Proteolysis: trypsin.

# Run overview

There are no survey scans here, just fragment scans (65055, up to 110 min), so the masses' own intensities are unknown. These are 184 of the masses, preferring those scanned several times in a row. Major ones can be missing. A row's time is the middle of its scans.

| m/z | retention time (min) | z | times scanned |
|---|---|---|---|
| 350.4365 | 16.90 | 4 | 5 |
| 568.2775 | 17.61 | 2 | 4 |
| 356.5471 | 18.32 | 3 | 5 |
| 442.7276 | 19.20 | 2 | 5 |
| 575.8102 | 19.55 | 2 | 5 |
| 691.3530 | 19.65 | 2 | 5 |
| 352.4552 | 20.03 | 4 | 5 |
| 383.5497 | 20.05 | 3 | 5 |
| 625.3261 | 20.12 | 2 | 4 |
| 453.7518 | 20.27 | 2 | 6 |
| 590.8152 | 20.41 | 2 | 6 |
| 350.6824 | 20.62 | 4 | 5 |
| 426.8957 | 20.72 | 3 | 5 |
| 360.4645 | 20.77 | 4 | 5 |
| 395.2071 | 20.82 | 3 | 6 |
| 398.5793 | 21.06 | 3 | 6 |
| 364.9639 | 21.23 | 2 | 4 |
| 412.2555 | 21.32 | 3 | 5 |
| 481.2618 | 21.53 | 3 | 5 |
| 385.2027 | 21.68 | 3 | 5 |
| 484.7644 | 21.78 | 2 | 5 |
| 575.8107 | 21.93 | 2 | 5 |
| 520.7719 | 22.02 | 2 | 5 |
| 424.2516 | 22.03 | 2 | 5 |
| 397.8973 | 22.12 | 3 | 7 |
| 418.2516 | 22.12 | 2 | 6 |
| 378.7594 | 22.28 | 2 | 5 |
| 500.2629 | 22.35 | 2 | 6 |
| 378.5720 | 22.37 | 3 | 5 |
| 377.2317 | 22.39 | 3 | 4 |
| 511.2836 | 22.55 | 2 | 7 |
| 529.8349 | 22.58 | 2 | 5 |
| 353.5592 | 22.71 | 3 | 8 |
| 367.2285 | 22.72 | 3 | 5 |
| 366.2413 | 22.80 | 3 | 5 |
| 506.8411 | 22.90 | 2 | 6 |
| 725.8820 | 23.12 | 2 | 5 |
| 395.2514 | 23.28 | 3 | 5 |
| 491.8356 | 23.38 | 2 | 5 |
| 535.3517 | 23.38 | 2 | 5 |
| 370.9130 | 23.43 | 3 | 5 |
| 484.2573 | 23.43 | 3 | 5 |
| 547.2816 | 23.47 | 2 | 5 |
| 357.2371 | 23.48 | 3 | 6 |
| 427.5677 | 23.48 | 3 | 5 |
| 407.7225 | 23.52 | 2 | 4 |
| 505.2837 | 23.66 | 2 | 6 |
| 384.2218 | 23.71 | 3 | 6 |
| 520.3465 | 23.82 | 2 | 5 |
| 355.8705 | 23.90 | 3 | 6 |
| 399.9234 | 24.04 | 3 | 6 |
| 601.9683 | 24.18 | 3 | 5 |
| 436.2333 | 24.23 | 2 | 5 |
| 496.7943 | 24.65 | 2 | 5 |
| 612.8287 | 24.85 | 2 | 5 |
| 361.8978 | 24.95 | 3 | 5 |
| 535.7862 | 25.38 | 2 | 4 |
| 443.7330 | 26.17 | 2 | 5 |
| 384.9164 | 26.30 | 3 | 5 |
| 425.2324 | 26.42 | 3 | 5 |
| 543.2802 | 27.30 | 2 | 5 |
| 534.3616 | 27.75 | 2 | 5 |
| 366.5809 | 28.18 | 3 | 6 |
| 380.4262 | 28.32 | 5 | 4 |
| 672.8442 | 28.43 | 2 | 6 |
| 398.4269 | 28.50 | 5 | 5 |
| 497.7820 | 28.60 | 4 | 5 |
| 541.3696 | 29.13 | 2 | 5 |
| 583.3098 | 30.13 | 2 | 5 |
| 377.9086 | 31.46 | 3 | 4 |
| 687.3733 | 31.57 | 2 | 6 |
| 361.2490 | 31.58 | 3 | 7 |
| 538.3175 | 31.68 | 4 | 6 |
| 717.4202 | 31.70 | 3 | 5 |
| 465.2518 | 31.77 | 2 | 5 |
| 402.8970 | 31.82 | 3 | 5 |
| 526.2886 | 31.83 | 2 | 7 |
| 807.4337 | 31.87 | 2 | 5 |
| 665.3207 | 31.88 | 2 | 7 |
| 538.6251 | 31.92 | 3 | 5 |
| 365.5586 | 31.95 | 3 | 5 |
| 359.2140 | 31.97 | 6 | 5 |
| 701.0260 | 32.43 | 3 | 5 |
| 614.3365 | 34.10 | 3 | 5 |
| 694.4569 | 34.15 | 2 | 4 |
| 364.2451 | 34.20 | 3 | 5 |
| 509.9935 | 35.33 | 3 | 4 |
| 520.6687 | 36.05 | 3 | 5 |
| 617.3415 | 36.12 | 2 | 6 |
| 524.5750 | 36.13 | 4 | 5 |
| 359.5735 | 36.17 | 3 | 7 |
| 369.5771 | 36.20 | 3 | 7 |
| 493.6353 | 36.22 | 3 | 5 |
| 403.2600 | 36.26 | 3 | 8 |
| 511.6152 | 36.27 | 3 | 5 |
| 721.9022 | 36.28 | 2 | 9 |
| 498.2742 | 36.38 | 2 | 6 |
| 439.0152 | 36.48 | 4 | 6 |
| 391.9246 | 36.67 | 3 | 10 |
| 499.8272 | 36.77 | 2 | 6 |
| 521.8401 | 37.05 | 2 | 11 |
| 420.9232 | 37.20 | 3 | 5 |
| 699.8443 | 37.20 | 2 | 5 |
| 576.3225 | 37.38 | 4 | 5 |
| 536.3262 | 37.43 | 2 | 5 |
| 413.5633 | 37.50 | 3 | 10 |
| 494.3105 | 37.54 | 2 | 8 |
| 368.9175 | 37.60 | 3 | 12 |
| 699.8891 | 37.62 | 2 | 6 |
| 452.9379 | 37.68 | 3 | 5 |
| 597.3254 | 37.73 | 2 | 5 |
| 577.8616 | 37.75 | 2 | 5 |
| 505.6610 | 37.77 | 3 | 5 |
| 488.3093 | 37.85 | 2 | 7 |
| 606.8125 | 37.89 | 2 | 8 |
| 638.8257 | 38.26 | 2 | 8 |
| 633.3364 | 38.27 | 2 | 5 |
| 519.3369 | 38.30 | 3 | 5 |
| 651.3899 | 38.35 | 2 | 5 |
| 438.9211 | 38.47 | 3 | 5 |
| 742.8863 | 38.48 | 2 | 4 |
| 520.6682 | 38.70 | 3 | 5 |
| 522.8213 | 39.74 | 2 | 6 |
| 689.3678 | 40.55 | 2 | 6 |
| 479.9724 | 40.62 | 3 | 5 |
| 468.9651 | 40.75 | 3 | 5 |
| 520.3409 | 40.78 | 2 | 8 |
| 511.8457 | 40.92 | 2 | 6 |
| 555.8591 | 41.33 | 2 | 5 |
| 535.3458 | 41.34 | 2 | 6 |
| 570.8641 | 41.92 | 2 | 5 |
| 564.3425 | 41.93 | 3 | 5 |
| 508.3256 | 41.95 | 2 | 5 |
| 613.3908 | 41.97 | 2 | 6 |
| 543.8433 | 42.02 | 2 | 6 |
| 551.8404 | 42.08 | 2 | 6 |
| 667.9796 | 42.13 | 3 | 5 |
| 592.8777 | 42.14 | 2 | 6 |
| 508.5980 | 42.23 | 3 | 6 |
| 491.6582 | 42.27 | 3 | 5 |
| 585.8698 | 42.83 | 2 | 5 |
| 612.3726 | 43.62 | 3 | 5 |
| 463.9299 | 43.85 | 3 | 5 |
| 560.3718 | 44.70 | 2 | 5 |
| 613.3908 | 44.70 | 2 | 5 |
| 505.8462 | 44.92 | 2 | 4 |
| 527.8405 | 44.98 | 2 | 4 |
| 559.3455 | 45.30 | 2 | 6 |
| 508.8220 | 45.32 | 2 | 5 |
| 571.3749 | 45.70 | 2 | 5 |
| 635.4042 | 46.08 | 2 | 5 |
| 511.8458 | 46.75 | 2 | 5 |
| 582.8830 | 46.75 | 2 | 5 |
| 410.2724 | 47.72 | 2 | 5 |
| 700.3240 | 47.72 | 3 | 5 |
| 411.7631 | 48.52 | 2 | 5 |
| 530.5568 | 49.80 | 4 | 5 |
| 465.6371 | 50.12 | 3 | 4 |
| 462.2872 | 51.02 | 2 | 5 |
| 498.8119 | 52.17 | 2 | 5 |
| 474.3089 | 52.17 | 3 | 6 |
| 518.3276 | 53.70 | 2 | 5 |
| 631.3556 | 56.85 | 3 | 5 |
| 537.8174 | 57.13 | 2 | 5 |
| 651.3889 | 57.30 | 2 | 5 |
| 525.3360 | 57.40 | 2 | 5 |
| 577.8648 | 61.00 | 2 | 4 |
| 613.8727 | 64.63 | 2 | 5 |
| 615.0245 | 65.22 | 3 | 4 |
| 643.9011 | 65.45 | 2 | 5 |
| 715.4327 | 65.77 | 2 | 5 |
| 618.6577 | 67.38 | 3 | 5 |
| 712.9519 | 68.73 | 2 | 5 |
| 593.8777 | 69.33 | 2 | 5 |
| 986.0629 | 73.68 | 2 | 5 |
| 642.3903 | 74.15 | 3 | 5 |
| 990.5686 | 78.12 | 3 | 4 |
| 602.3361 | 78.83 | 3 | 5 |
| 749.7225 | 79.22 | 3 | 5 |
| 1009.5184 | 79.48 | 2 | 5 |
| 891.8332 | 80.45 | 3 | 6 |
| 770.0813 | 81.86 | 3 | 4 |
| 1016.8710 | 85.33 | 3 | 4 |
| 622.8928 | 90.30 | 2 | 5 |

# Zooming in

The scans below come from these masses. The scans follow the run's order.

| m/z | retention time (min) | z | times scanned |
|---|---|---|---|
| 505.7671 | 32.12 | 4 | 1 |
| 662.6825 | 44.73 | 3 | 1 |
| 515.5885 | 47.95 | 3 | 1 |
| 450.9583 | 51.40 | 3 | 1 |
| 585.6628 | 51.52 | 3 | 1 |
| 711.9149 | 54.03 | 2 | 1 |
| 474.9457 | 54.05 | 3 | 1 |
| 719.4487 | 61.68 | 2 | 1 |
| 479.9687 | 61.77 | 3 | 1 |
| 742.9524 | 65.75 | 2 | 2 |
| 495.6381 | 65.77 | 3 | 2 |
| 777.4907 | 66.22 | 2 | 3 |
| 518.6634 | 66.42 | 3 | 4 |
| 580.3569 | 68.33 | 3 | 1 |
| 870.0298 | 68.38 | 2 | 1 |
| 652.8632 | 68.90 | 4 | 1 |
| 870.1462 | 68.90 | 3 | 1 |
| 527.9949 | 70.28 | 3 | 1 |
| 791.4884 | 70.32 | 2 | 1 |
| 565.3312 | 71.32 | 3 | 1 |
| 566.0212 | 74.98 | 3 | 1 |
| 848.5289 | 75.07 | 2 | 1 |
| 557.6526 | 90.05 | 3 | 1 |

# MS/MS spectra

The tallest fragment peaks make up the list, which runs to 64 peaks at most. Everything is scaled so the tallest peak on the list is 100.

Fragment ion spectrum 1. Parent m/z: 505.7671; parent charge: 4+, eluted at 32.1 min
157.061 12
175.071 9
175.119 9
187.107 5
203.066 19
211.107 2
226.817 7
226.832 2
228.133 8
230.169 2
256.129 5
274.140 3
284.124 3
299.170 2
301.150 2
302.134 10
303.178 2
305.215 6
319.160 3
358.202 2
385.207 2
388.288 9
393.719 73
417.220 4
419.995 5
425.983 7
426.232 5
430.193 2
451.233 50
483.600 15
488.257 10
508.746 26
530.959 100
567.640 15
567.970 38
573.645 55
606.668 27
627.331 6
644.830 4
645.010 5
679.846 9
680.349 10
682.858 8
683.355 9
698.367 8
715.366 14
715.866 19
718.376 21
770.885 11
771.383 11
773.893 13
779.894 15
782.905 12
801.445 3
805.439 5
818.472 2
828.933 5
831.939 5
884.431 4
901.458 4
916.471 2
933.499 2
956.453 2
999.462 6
Annotation: 175.071 -> a2, 175.119 -> y1, 203.066 -> b2, 228.133 -> internal VQ, 274.140 -> a3, 284.124 -> b3-H2O, 299.170 -> internal VQA, 302.134 -> b3, 303.178 -> y2, 305.215 -> intact tag, 358.202 -> y6++, 385.207 -> y7-NH3++, 393.719 -> y7++, 417.220 -> y3, 430.193 -> b4, 451.233 -> y8++, 483.600 -> y10+++, 488.257 -> y4, 508.746 -> y9++, 530.959 -> y12+++, 573.645 -> y13+++, 606.668 -> y14+++, 627.331 -> y5-NH3, 645.010 -> y15+++, 679.846 -> b11-H2O++, 680.349 -> b11-H2O++ isotope, 698.367 -> y6-NH3, 884.431 -> y8-NH3, 901.458 -> y8, 999.462 -> y9-NH3
Candidates: {"SDVQAAK[+304.2071]DDAARANQR": "very high, 99%"}

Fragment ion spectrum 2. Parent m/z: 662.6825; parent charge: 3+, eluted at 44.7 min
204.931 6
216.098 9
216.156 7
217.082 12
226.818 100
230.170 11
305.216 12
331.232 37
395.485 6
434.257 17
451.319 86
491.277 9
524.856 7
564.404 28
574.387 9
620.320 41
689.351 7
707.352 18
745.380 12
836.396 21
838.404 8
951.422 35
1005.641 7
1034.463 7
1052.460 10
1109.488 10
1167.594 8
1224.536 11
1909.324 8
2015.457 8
Annotation: 216.098 -> internal NT, 217.082 -> internal ES, 305.216 -> intact tag, 331.232 -> y3++, 434.257 -> b1, 451.319 -> y1, 491.277 -> b2, 564.404 -> y2, 620.320 -> b3, 707.352 -> b4, 836.396 -> b5, 951.422 -> b6, 1034.463 -> b7-H2O, 1052.460 -> b7, 1109.488 -> b8
Candidates: {"[+304.2071]-EGESEDTGNTPIK[+304.2071] via the M+1 peak": "very high, 99%"}

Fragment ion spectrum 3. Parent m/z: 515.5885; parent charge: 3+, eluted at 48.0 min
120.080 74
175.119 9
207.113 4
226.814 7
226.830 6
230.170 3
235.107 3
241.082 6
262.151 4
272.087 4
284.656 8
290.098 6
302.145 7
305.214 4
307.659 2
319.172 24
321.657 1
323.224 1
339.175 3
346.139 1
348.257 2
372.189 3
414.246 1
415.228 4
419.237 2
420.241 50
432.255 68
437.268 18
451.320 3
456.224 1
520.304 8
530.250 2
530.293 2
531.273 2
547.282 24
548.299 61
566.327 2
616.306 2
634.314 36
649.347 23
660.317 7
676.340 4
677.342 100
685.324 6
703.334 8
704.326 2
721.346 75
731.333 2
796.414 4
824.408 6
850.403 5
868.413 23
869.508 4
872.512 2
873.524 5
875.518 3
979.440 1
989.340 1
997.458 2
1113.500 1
Annotation: 120.080 -> imm F, 175.119 -> y1, 207.113 -> internal FS-CO, 235.107 -> internal FS, 262.151 -> y2, 272.087 -> internal SSD-H2O, 290.098 -> internal SSD, 302.145 -> y3-NH3, 305.214 -> intact tag, 319.172 -> y3, 414.246 -> y4-H2O, 415.228 -> y4-NH3, 420.241 -> b1, 432.255 -> y4, 520.304 -> a2, 530.293 -> b2-H2O, 531.273 -> b2-NH3, 547.282 -> y5, 548.299 -> b2, 616.306 -> y6-H2O, 634.314 -> y6, 649.347 -> a3, 660.317 -> b3-NH3, 677.342 -> b3, 703.334 -> y7-H2O, 704.326 -> y7-NH3, 721.346 -> y7, 796.414 -> a4, 824.408 -> b4, 850.403 -> y8-H2O, 868.413 -> y8, 979.440 -> y9-H2O, 997.458 -> y9, 1113.500 -> b7
Candidates: {"[+304.2071]-DQEFSSDLGSR": "very high, 99%"}

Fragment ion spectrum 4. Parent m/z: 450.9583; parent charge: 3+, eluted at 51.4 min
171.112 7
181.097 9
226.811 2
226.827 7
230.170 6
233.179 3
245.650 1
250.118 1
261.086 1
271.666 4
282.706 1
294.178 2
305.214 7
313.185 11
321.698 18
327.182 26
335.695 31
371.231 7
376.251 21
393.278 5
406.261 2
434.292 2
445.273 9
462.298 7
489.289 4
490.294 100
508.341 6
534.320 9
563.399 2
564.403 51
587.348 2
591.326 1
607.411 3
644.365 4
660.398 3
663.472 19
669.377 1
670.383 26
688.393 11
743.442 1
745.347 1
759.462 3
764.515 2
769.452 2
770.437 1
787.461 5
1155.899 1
Annotation: 282.706 -> y2++, 305.214 -> intact tag, 376.251 -> b1, 434.292 -> y1-NH3, 462.298 -> a2, 490.294 -> b2, 564.403 -> y2, 587.348 -> b3, 660.398 -> a4, 663.472 -> y3, 670.383 -> b4-H2O, 688.393 -> b4, 759.462 -> a5, 764.515 -> y4, 769.452 -> b5-H2O, 770.437 -> b5-NH3, 787.461 -> b5
Candidates: {"[+304.2071]-ANPTVIK[+304.2071]": "very high, 99%"}

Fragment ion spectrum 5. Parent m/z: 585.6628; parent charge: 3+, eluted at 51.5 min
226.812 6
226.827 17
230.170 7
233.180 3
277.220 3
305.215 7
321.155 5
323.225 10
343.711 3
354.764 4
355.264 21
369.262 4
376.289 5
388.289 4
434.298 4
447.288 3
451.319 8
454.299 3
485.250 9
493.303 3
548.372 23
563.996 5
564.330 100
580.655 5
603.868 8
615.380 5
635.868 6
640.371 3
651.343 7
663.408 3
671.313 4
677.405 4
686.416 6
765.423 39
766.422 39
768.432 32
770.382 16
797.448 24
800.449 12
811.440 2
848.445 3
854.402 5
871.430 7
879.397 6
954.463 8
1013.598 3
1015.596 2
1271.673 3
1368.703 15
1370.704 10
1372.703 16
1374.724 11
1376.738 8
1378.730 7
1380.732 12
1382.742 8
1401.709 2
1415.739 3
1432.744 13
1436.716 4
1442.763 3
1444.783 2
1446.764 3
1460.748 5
Annotation: 305.215 -> intact tag, 321.155 -> y2-NH3, 369.262 -> b1++, 485.250 -> y3, 493.303 -> b3++, 564.330 -> parent-CH4SO+++, 635.868 -> b6++, 671.313 -> y5, 770.382 -> y6, 854.402 -> y7-NH3, 871.430 -> y7, 954.463 -> y8-CH4SO
Candidates: {"[+304.2071]-K[+304.2071]M[+15.9949]TVGEFYR": "high, 90%"}

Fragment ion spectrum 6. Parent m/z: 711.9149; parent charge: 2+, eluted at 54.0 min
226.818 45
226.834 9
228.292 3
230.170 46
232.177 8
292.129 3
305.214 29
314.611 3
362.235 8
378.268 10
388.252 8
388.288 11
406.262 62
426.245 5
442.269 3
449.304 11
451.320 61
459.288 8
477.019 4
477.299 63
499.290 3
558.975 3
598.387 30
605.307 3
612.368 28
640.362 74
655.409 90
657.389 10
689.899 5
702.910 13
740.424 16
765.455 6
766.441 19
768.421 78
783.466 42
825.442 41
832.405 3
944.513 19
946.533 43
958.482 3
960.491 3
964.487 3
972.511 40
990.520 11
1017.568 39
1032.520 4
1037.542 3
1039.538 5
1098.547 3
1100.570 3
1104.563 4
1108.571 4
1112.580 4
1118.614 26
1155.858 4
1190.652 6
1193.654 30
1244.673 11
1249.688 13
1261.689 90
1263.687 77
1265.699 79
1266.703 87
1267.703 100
Annotation: 292.129 -> internal YQ, 305.214 -> intact tag, 378.268 -> a1, 406.262 -> b1, 449.304 -> a2, 451.320 -> y1, 459.288 -> b2-H2O, 477.299 -> b2, 598.387 -> y2, 612.368 -> a3, 640.362 -> b3, 655.409 -> y3, 702.910 -> parent-H2O++, 740.424 -> a4, 765.455 -> y4-H2O, 766.441 -> y4-NH3, 768.421 -> b4, 783.466 -> y4, 825.442 -> b5, 944.513 -> a6, 946.533 -> y5, 972.511 -> b6, 1017.568 -> y6
Candidates: {"[+304.2071]-TAYQGFK[+304.2071]": "very high, 99%"}

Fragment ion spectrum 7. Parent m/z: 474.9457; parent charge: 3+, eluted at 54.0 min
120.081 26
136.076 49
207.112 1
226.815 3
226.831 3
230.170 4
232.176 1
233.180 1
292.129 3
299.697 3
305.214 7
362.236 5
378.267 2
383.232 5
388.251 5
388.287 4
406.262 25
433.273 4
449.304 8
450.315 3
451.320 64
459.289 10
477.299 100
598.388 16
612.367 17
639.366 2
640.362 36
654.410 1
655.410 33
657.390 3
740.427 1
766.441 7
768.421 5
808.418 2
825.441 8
Same neutral mass as scan 6, at another charge and at about the same time. Recurring here: scan 6's b1, b2, b3, b4, b5, y1, y2 and y3.
Annotation: 120.081 -> imm F, 136.076 -> imm Y, 292.129 -> internal YQ, 299.697 -> y2++, 305.214 -> intact tag, 378.267 -> a1, 406.262 -> b1, 449.304 -> a2, 451.320 -> y1, 459.289 -> b2-H2O, 477.299 -> b2, 598.388 -> y2, 612.367 -> a3, 640.362 -> b3, 655.410 -> y3, 740.427 -> a4, 766.441 -> y4-NH3, 768.421 -> b4, 808.418 -> b5-NH3, 825.441 -> b5
Candidates: {"[+304.2071]-TAYQGFK[+304.2071]": "very high, 99%"}

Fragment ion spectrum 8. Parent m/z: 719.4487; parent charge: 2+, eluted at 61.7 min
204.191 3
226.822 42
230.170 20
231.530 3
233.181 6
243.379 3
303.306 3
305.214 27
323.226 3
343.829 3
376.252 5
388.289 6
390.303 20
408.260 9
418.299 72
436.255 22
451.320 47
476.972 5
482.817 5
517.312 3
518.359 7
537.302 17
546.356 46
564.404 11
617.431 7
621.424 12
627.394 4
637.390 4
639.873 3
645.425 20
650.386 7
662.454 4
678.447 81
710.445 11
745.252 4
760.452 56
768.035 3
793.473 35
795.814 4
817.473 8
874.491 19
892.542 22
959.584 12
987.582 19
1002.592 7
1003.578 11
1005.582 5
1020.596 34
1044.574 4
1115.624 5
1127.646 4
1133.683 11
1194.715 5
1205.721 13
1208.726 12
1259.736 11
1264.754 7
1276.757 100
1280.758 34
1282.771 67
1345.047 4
Annotation: 305.214 -> intact tag, 390.303 -> a1, 418.299 -> b1, 451.320 -> y1, 518.359 -> a2, 546.356 -> b2, 564.404 -> y2, 617.431 -> a3, 621.424 -> y3, 645.425 -> b3, 678.447 -> y4, 710.445 -> parent-H2O++, 760.452 -> b4, 793.473 -> y5, 817.473 -> b5, 874.491 -> b6, 892.542 -> y6, 959.584 -> a7, 987.582 -> b7, 1002.592 -> y7-H2O, 1003.578 -> y7-NH3, 1020.596 -> y7
Candidates: {"[+304.2071]-LQVDGGLK[+304.2071]": "very high, 99%"}

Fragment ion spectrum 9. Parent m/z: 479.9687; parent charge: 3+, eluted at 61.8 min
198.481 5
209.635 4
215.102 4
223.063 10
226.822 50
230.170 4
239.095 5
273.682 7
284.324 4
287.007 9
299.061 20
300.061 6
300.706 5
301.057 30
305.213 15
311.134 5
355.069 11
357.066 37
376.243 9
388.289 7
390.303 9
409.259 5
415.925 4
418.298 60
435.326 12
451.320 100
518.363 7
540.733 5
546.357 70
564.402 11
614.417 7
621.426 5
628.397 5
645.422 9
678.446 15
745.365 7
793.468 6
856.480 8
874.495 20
The same neutral mass as scan 8, at another charge and at about the same time. Recurring here: that scan's b2, b3, b6, y1, y2, y3, y4 and y5.
Annotation: 215.102 -> internal VD, 305.213 -> intact tag, 390.303 -> a1, 418.298 -> b1, 451.320 -> y1, 518.363 -> a2, 546.357 -> b2, 564.402 -> y2, 621.426 -> y3, 628.397 -> b3-NH3, 645.422 -> b3, 678.446 -> y4, 793.468 -> y5, 856.480 -> b6-H2O, 874.495 -> b6
Candidates: {"[+304.2071]-LQVDGGLK[+304.2071]": "very high, 99%"}

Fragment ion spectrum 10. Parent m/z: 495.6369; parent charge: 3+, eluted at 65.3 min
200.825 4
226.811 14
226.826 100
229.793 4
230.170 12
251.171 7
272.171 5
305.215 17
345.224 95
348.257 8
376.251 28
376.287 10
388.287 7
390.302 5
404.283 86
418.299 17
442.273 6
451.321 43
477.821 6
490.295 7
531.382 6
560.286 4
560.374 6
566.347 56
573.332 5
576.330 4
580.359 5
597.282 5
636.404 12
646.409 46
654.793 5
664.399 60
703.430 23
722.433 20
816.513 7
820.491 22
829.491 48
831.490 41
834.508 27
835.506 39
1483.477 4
Annotation: 305.215 -> intact tag, 376.287 -> a1, 404.283 -> b1, 451.321 -> y1, 566.347 -> y2, 636.404 -> a3, 664.399 -> b3, 722.433 -> y4, 820.491 -> b5
Candidates: {"[+304.2071]-VPYVGVDK[+304.2071]": "very high, 99%"}

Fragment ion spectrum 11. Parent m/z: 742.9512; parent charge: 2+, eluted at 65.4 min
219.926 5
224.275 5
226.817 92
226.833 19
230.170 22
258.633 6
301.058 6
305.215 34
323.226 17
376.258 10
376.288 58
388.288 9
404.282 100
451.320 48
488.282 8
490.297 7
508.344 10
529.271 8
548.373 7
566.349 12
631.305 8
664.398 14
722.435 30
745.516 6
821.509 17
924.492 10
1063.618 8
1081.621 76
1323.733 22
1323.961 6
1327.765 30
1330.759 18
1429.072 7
The same neutral mass as scan 10, at another charge and at about the same time. Shared peaks include that scan's b1, b3, y1, y2 and y4.
Annotation: 305.215 -> intact tag, 376.288 -> a1, 404.282 -> b1, 451.320 -> y1, 566.349 -> y2, 631.305 -> internal PYVGVD, 664.398 -> b3, 722.435 -> y4, 821.509 -> y5, 1063.618 -> y7-H2O, 1081.621 -> y7
Candidates: {"[+304.2071]-VPYVGVDK[+304.2071]": "very high, 98%"}

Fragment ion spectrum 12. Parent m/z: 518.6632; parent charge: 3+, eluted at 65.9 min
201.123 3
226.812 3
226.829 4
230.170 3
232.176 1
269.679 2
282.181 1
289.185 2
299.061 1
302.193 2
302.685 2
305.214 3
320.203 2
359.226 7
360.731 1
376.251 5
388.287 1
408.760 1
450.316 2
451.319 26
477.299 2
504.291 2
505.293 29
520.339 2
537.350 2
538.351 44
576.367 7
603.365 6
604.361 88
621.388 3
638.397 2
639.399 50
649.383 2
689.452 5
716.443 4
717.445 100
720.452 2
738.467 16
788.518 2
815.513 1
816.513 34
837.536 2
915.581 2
Annotation: 201.123 -> internal VT, 269.679 -> y2++, 305.214 -> intact tag, 320.203 -> y3++, 360.731 -> y4-H2O++, 376.251 -> b1, 451.319 -> y1, 477.299 -> a2, 505.293 -> b2, 520.339 -> y2-H2O, 538.351 -> y2, 576.367 -> a3, 604.361 -> b3, 621.388 -> y3-H2O, 639.399 -> y3, 689.452 -> a4, 717.445 -> b4, 720.452 -> y4-H2O, 738.467 -> y4, 788.518 -> a5, 816.513 -> b5, 837.536 -> y5, 915.581 -> b6
Candidates: {"[+304.2071]-AEVLVVTSK[+304.2071]": "very high, 99%"}

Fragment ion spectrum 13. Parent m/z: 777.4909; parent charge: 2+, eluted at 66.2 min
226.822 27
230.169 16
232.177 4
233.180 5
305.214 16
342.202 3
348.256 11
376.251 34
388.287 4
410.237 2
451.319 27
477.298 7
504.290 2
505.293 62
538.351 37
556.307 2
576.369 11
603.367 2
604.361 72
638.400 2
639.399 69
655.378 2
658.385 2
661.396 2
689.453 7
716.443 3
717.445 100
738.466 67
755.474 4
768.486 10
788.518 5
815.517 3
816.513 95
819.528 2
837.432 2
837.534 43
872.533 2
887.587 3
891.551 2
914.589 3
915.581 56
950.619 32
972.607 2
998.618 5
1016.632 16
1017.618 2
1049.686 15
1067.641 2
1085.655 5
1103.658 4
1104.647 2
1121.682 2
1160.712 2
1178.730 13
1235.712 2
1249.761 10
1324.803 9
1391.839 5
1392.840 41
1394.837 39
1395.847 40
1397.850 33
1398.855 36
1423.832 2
Same neutral mass as scan 12, in a different charge state and at about the same time. Shared peaks include that scan's b4, b5, b6, y1, y2, y3, y4 and y5.
Annotation: 305.214 -> intact tag, 342.202 -> internal EVL, 348.256 -> a1, 376.251 -> b1, 451.319 -> y1, 477.298 -> a2, 505.293 -> b2, 538.351 -> y2, 576.369 -> a3, 604.361 -> b3, 639.399 -> y3, 689.453 -> a4, 717.445 -> b4, 738.466 -> y4, 768.486 -> parent-H2O++, 788.518 -> a5, 816.513 -> b5, 819.528 -> y5-H2O, 837.534 -> y5, 887.587 -> a6, 915.581 -> b6, 950.619 -> y6, 998.618 -> b7-H2O, 1016.632 -> b7, 1049.686 -> y7, 1085.655 -> b8-H2O, 1103.658 -> b8, 1160.712 -> y8-H2O, 1178.730 -> y8
Candidates: {"[+304.2071]-AEVLVVTSK[+304.2071]": "very high, 99%"}

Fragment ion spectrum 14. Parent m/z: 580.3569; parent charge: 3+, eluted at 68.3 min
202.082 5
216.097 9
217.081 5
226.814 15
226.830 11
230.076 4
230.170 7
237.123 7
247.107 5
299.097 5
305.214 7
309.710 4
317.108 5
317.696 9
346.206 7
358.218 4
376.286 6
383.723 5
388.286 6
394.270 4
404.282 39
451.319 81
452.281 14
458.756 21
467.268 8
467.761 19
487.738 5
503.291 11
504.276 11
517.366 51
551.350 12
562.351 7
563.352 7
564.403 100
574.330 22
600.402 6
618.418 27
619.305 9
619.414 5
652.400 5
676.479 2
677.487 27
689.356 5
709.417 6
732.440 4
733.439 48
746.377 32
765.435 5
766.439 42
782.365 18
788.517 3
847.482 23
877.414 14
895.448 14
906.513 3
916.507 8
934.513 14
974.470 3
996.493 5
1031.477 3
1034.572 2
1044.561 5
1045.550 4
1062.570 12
Annotation: 202.082 -> internal NS, 216.097 -> internal SQ, 217.081 -> internal TD, 230.076 -> internal DN, 299.097 -> internal DNS-H2O, 305.214 -> intact tag, 317.108 -> internal DNS, 376.286 -> a1, 404.282 -> b1, 451.319 -> y1, 517.366 -> b2, 564.403 -> y2, 600.402 -> b3-H2O, 618.418 -> b3, 677.487 -> y3, 733.439 -> b4, 788.517 -> y4-NH3, 847.482 -> b5, 906.513 -> a6, 916.507 -> b6-H2O, 934.513 -> b6, 1034.572 -> a7, 1044.561 -> b7-H2O, 1045.550 -> b7-NH3, 1062.570 -> b7
Candidates: {"[+304.2071]-VLTDNSQILK[+304.2071]": "very high, 99%"}
Further peaks fit a co-eluting peptide: [+304.2071]-FVTGGPMGDAGLTGR (3+, m/z 580.64): 503.291 -> y5, 551.350 -> b2, 574.330 -> y6, 652.400 -> b3, 689.356 -> y7, 709.417 -> b4, 746.377 -> y8, 766.439 -> b5, 877.414 -> y9, 974.470 -> y10

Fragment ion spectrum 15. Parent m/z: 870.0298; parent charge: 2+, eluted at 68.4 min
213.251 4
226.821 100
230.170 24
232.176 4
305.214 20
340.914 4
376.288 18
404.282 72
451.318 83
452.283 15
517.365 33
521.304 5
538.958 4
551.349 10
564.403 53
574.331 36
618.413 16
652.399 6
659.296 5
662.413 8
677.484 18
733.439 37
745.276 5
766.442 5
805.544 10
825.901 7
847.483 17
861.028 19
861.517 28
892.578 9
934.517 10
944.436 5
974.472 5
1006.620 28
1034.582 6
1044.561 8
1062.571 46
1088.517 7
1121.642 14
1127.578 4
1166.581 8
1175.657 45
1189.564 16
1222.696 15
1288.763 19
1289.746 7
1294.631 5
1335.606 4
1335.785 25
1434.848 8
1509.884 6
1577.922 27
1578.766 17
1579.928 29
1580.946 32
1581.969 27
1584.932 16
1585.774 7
Same neutral mass as scan 14, in a different charge state and at about the same time. Recurring here: that scan's b3, b4, b5, b6, b7, y1, y2 and y3.
Annotation: 305.214 -> intact tag, 376.288 -> a1, 404.282 -> b1, 451.318 -> y1, 517.365 -> b2, 564.403 -> y2, 618.413 -> b3, 677.484 -> y3, 733.439 -> b4, 805.544 -> y4, 847.483 -> b5, 861.028 -> parent-H2O++, 861.517 -> parent-NH3++, 892.578 -> y5, 934.517 -> b6, 1006.620 -> y6, 1034.582 -> a7, 1044.561 -> b7-H2O, 1062.571 -> b7, 1121.642 -> y7, 1175.657 -> b8, 1222.696 -> y8, 1335.785 -> y9
Candidates: {"[+304.2071]-VLTDNSQILK[+304.2071]": "very high, 99%"}
Further peaks fit a co-eluting peptide: [+304.2071]-FVTGGPMGDAGLTGR (2+, m/z 870.46): 551.349 -> b2, 574.331 -> y6, 652.399 -> b3, 766.442 -> b5, 974.472 -> y10, 1088.517 -> y12, 1166.581 -> b9, 1189.564 -> y13, 1294.631 -> b11

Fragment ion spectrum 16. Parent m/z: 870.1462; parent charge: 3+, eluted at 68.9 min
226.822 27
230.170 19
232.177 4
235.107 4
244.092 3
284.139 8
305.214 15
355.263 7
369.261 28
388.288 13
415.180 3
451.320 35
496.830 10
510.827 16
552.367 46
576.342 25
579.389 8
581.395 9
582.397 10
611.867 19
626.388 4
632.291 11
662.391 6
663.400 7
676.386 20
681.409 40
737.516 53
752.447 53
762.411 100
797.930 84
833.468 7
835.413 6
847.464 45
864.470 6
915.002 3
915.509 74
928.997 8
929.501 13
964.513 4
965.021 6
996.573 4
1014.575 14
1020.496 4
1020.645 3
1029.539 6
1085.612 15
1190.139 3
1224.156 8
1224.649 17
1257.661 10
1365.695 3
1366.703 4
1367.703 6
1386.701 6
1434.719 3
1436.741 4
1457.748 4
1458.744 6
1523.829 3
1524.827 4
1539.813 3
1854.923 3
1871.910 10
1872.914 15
Annotation: 235.107 -> internal YA, 244.092 -> internal GDA, 284.139 -> internal PW, 305.214 -> intact tag, 369.261 -> b1++, 415.180 -> internal PWM, 451.320 -> y1, 510.827 -> b3++, 552.367 -> y2, 576.342 -> b4++, 611.867 -> b5++, 663.400 -> y3-H2O, 676.386 -> b6++, 681.409 -> y3, 737.516 -> b1, 752.447 -> y4, 762.411 -> b8++, 797.930 -> b9++, 847.464 -> b10++, 864.470 -> parent-NH3+++, 915.509 -> y5, 928.997 -> b11++, 929.501 -> b11++ isotope, 964.513 -> b12++, 965.021 -> b12++ isotope, 996.573 -> y6-H2O, 1014.575 -> y6, 1020.645 -> b3, 1085.612 -> y7, 1257.661 -> y9, 1386.701 -> y10, 1457.748 -> y11, 1458.744 -> y11 isotope, 1871.910 -> y14, 1872.914 -> y14 isotope
Candidates: {"[+304.2071]-K[+304.2071]PWMAEGDAVYAETK[+304.2071]": "very high, 99%"}

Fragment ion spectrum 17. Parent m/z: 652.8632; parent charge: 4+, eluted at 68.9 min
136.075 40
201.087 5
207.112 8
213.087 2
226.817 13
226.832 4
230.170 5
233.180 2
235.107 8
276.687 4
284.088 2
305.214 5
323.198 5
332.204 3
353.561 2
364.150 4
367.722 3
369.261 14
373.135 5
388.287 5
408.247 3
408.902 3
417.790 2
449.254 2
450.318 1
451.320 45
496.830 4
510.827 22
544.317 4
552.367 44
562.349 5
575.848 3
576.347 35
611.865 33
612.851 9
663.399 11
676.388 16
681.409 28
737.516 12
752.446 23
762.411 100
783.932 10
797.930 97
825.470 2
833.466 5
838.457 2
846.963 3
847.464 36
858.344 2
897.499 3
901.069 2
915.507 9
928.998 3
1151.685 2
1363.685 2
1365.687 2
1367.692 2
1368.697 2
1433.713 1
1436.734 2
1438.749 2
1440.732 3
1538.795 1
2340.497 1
The same neutral mass as scan 16, at another charge and at about the same time. Recurring here: scan 16's b9++, b10++, b11++, y1, y2, y3, y4 and y5.
Annotation: 136.075 -> imm Y, 201.087 -> internal AE, 207.112 -> internal YA-CO, 235.107 -> internal YA, 276.687 -> y2++, 305.214 -> intact tag, 332.204 -> y3-H2O++, 364.150 -> internal YAE, 367.722 -> y4-H2O++, 369.261 -> b1++, 373.135 -> internal AEGD, 417.790 -> b2++, 449.254 -> y5-H2O++, 451.320 -> y1, 510.827 -> b3++, 552.367 -> y2, 576.347 -> b4++, 611.865 -> b5++, 663.399 -> y3-H2O, 676.388 -> b6++, 681.409 -> y3, 737.516 -> b1, 752.446 -> y4, 762.411 -> b8++, 797.930 -> b9++, 838.457 -> b10-H2O++, 847.464 -> b10++, 897.499 -> y5-H2O, 915.507 -> y5, 928.998 -> b11++, 1151.685 -> b4, 1368.697 -> y10-H2O
Candidates: {"[+304.2071]-K[+304.2071]PWMAEGDAVYAETK[+304.2071]": "very high, 99%"}

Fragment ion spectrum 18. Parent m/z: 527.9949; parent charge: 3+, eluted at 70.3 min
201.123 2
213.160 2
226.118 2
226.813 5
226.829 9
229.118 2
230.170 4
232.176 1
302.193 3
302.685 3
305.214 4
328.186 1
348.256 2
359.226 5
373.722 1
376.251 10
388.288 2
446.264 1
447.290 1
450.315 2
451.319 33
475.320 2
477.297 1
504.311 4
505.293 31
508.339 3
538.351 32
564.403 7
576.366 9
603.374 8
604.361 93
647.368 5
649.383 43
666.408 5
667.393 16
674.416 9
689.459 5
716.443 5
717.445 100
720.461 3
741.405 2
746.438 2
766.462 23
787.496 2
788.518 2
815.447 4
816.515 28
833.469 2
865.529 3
Compared with scan 12, the neutral mass is about 28.00 Da heavier. Shared peaks include that scan's b1, b2, b3, b4, b5, y1 and y2. Moved by the same mass: that scan's y3 to 667.393, y4 to 766.462, y5 to 865.529.
Annotation: 201.123 -> internal EV-CO, 213.160 -> internal VL, 229.118 -> internal EV, 305.214 -> intact tag, 328.186 -> internal VVT[+27.9949], 348.256 -> a1, 376.251 -> b1, 451.319 -> y1, 477.297 -> a2, 505.293 -> b2, 538.351 -> y2, 576.366 -> a3, 604.361 -> b3, 649.383 -> y3-H2O, 667.393 -> y3, 717.445 -> b4, 766.462 -> y4, 788.518 -> a5, 816.515 -> b5, 865.529 -> y5
Candidates: {"[+304.2071]-AEVLVVT[+27.9949]SK[+304.2071]": "high, 90%"}

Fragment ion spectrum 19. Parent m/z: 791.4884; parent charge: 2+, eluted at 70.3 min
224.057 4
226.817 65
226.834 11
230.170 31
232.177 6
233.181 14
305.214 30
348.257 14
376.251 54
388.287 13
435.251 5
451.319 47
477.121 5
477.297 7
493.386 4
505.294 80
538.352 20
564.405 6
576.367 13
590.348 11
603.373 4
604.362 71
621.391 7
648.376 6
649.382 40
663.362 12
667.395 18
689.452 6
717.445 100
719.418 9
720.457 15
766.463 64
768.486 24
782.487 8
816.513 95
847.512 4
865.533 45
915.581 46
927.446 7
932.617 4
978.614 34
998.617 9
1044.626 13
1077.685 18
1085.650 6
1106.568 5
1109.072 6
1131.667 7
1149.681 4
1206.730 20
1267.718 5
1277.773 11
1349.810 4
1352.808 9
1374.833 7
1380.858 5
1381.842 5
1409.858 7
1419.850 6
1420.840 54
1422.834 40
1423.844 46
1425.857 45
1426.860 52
Same neutral mass as scan 18, in a different charge state and at about the same time. Shared peaks include that scan's b3, b4, b5, y1, y2, y3, y4 and y5.
Annotation: 305.214 -> intact tag, 348.257 -> a1, 376.251 -> b1, 451.319 -> y1, 477.297 -> a2, 505.294 -> b2, 538.352 -> y2, 576.367 -> a3, 604.362 -> b3, 649.382 -> y3-H2O, 667.395 -> y3, 689.452 -> a4, 717.445 -> b4, 766.463 -> y4, 782.487 -> parent-H2O++, 816.513 -> b5, 865.533 -> y5, 915.581 -> b6, 978.614 -> y6, 1044.626 -> b7, 1077.685 -> y7, 1131.667 -> b8, 1206.730 -> y8
Candidates: {"[+304.2071]-AEVLVVT[+27.9949]SK[+304.2071]": "high, 90%"}

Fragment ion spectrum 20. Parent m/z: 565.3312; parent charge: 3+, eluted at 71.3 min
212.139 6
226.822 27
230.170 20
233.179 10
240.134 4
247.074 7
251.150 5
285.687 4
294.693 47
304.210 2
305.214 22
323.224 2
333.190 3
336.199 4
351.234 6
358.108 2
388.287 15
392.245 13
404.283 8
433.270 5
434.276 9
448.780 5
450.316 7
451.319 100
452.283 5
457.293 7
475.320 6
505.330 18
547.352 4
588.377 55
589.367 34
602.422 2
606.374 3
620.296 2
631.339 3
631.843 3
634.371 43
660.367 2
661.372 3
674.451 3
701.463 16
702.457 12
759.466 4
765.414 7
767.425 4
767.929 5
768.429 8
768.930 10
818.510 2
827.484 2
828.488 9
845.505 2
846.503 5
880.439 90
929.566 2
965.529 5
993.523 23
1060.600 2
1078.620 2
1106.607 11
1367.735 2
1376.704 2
Annotation: 247.074 -> internal MD, 251.150 -> internal LH, 294.693 -> y2++, 305.214 -> intact tag, 351.234 -> y3++, 392.245 -> b1, 451.319 -> y1, 505.330 -> b2, 588.377 -> y2, 606.374 -> a3, 634.371 -> b3, 701.463 -> y3, 765.414 -> b4, 880.439 -> b5, 929.566 -> y5, 965.529 -> a6, 993.523 -> b6, 1106.607 -> b7
Candidates: {"[+304.2071]-SLEMDILHK[+304.2071]": "very high, 99%"}

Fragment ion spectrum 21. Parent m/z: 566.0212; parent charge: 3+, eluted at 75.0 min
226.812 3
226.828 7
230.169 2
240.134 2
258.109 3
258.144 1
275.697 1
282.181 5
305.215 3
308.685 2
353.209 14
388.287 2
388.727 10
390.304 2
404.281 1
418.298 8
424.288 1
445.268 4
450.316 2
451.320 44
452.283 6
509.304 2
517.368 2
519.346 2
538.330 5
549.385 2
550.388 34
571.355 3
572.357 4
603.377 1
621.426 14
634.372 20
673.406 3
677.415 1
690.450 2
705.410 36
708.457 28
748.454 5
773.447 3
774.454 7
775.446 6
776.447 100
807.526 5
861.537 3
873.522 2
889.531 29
Annotation: 240.134 -> internal VSA-H2O, 258.109 -> internal DAA, 258.144 -> internal VSA, 275.697 -> y2++, 305.215 -> intact tag, 390.304 -> a1, 418.298 -> b1, 451.320 -> y1, 519.346 -> b2, 550.388 -> y2, 621.426 -> y3, 634.372 -> b3, 677.415 -> a4, 690.450 -> y4-H2O, 705.410 -> b4, 708.457 -> y4, 748.454 -> a5, 776.447 -> b5, 807.526 -> y5, 861.537 -> a6, 889.531 -> b6
Candidates: {"[+304.2071]-ITDAALVSAVK[+304.2071]": "very high, 99%"}

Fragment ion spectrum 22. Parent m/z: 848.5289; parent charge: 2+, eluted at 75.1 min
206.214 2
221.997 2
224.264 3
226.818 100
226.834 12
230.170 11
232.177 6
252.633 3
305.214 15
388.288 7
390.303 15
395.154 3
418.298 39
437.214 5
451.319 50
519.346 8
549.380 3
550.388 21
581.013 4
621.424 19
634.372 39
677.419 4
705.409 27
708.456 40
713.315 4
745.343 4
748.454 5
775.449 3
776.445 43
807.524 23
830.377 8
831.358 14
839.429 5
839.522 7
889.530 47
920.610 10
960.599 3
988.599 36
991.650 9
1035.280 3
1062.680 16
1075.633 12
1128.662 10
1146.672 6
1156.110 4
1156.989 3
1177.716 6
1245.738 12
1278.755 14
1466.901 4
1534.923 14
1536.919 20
The same neutral mass as scan 21, at another charge and at about the same time. Recurring here: scan 21's b4, b5, b6, y1, y2, y3, y4 and y5.
Annotation: 305.214 -> intact tag, 390.303 -> a1, 418.298 -> b1, 451.319 -> y1, 519.346 -> b2, 550.388 -> y2, 621.424 -> y3, 634.372 -> b3, 677.419 -> a4, 705.409 -> b4, 708.456 -> y4, 748.454 -> a5, 776.445 -> b5, 807.524 -> y5, 839.522 -> parent-H2O++, 889.530 -> b6, 920.610 -> y6, 960.599 -> a7, 988.599 -> b7, 991.650 -> y7, 1062.680 -> y8, 1075.633 -> b8, 1128.662 -> b9-H2O, 1146.672 -> b9, 1177.716 -> y9, 1245.738 -> b10, 1278.755 -> y10
Candidates: {"[+304.2071]-ITDAALVSAVK[+304.2071]": "very high, 99%"}

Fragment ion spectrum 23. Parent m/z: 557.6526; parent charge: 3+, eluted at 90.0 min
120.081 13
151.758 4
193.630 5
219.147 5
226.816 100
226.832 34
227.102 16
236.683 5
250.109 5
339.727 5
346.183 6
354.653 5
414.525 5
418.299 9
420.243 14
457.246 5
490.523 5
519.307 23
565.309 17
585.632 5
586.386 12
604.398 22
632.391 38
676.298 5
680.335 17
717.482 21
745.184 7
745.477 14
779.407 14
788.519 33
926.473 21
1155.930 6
Annotation: 120.081 -> imm F, 420.243 -> b1, 519.307 -> b2, 565.309 -> y4, 604.398 -> a3, 632.391 -> b3, 680.335 -> y5, 717.482 -> a4, 745.477 -> b4, 779.407 -> y6, 926.473 -> y7
Candidates: {"[+304.2071]-DVLLFVDNIYR": "very high, 99%"}

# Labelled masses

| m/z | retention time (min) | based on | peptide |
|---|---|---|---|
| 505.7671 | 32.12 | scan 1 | SDVQAAK[+304.2071]DDAARANQR |
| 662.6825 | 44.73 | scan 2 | [+304.2071]-EGESEDTGNTPIK[+304.2071] via the M+1 peak |
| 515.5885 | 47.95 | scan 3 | [+304.2071]-DQEFSSDLGSR |
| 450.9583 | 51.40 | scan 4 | [+304.2071]-ANPTVIK[+304.2071] |
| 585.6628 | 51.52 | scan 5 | [+304.2071]-K[+304.2071]M[+15.9949]TVGEFYR |
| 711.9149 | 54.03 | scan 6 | [+304.2071]-TAYQGFK[+304.2071] |
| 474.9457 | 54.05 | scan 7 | [+304.2071]-TAYQGFK[+304.2071] |
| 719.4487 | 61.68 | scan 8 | [+304.2071]-LQVDGGLK[+304.2071] |
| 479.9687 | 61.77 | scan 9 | [+304.2071]-LQVDGGLK[+304.2071] |
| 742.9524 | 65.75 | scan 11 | [+304.2071]-VPYVGVDK[+304.2071] |
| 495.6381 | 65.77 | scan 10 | [+304.2071]-VPYVGVDK[+304.2071] |
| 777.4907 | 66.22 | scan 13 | [+304.2071]-AEVLVVTSK[+304.2071] |
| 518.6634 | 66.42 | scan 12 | [+304.2071]-AEVLVVTSK[+304.2071] |
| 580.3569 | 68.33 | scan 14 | [+304.2071]-VLTDNSQILK[+304.2071] |
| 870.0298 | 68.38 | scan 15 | [+304.2071]-VLTDNSQILK[+304.2071] |
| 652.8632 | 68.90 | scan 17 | [+304.2071]-K[+304.2071]PWMAEGDAVYAETK[+304.2071] |
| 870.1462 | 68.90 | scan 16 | [+304.2071]-K[+304.2071]PWMAEGDAVYAETK[+304.2071] |
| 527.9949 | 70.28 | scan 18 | [+304.2071]-AEVLVVT[+27.9949]SK[+304.2071] |
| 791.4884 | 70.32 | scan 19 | [+304.2071]-AEVLVVT[+27.9949]SK[+304.2071] |
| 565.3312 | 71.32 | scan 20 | [+304.2071]-SLEMDILHK[+304.2071] |
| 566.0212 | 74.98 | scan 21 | [+304.2071]-ITDAALVSAVK[+304.2071] |
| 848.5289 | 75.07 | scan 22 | [+304.2071]-ITDAALVSAVK[+304.2071] |
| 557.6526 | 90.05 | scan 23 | [+304.2071]-DVLLFVDNIYR |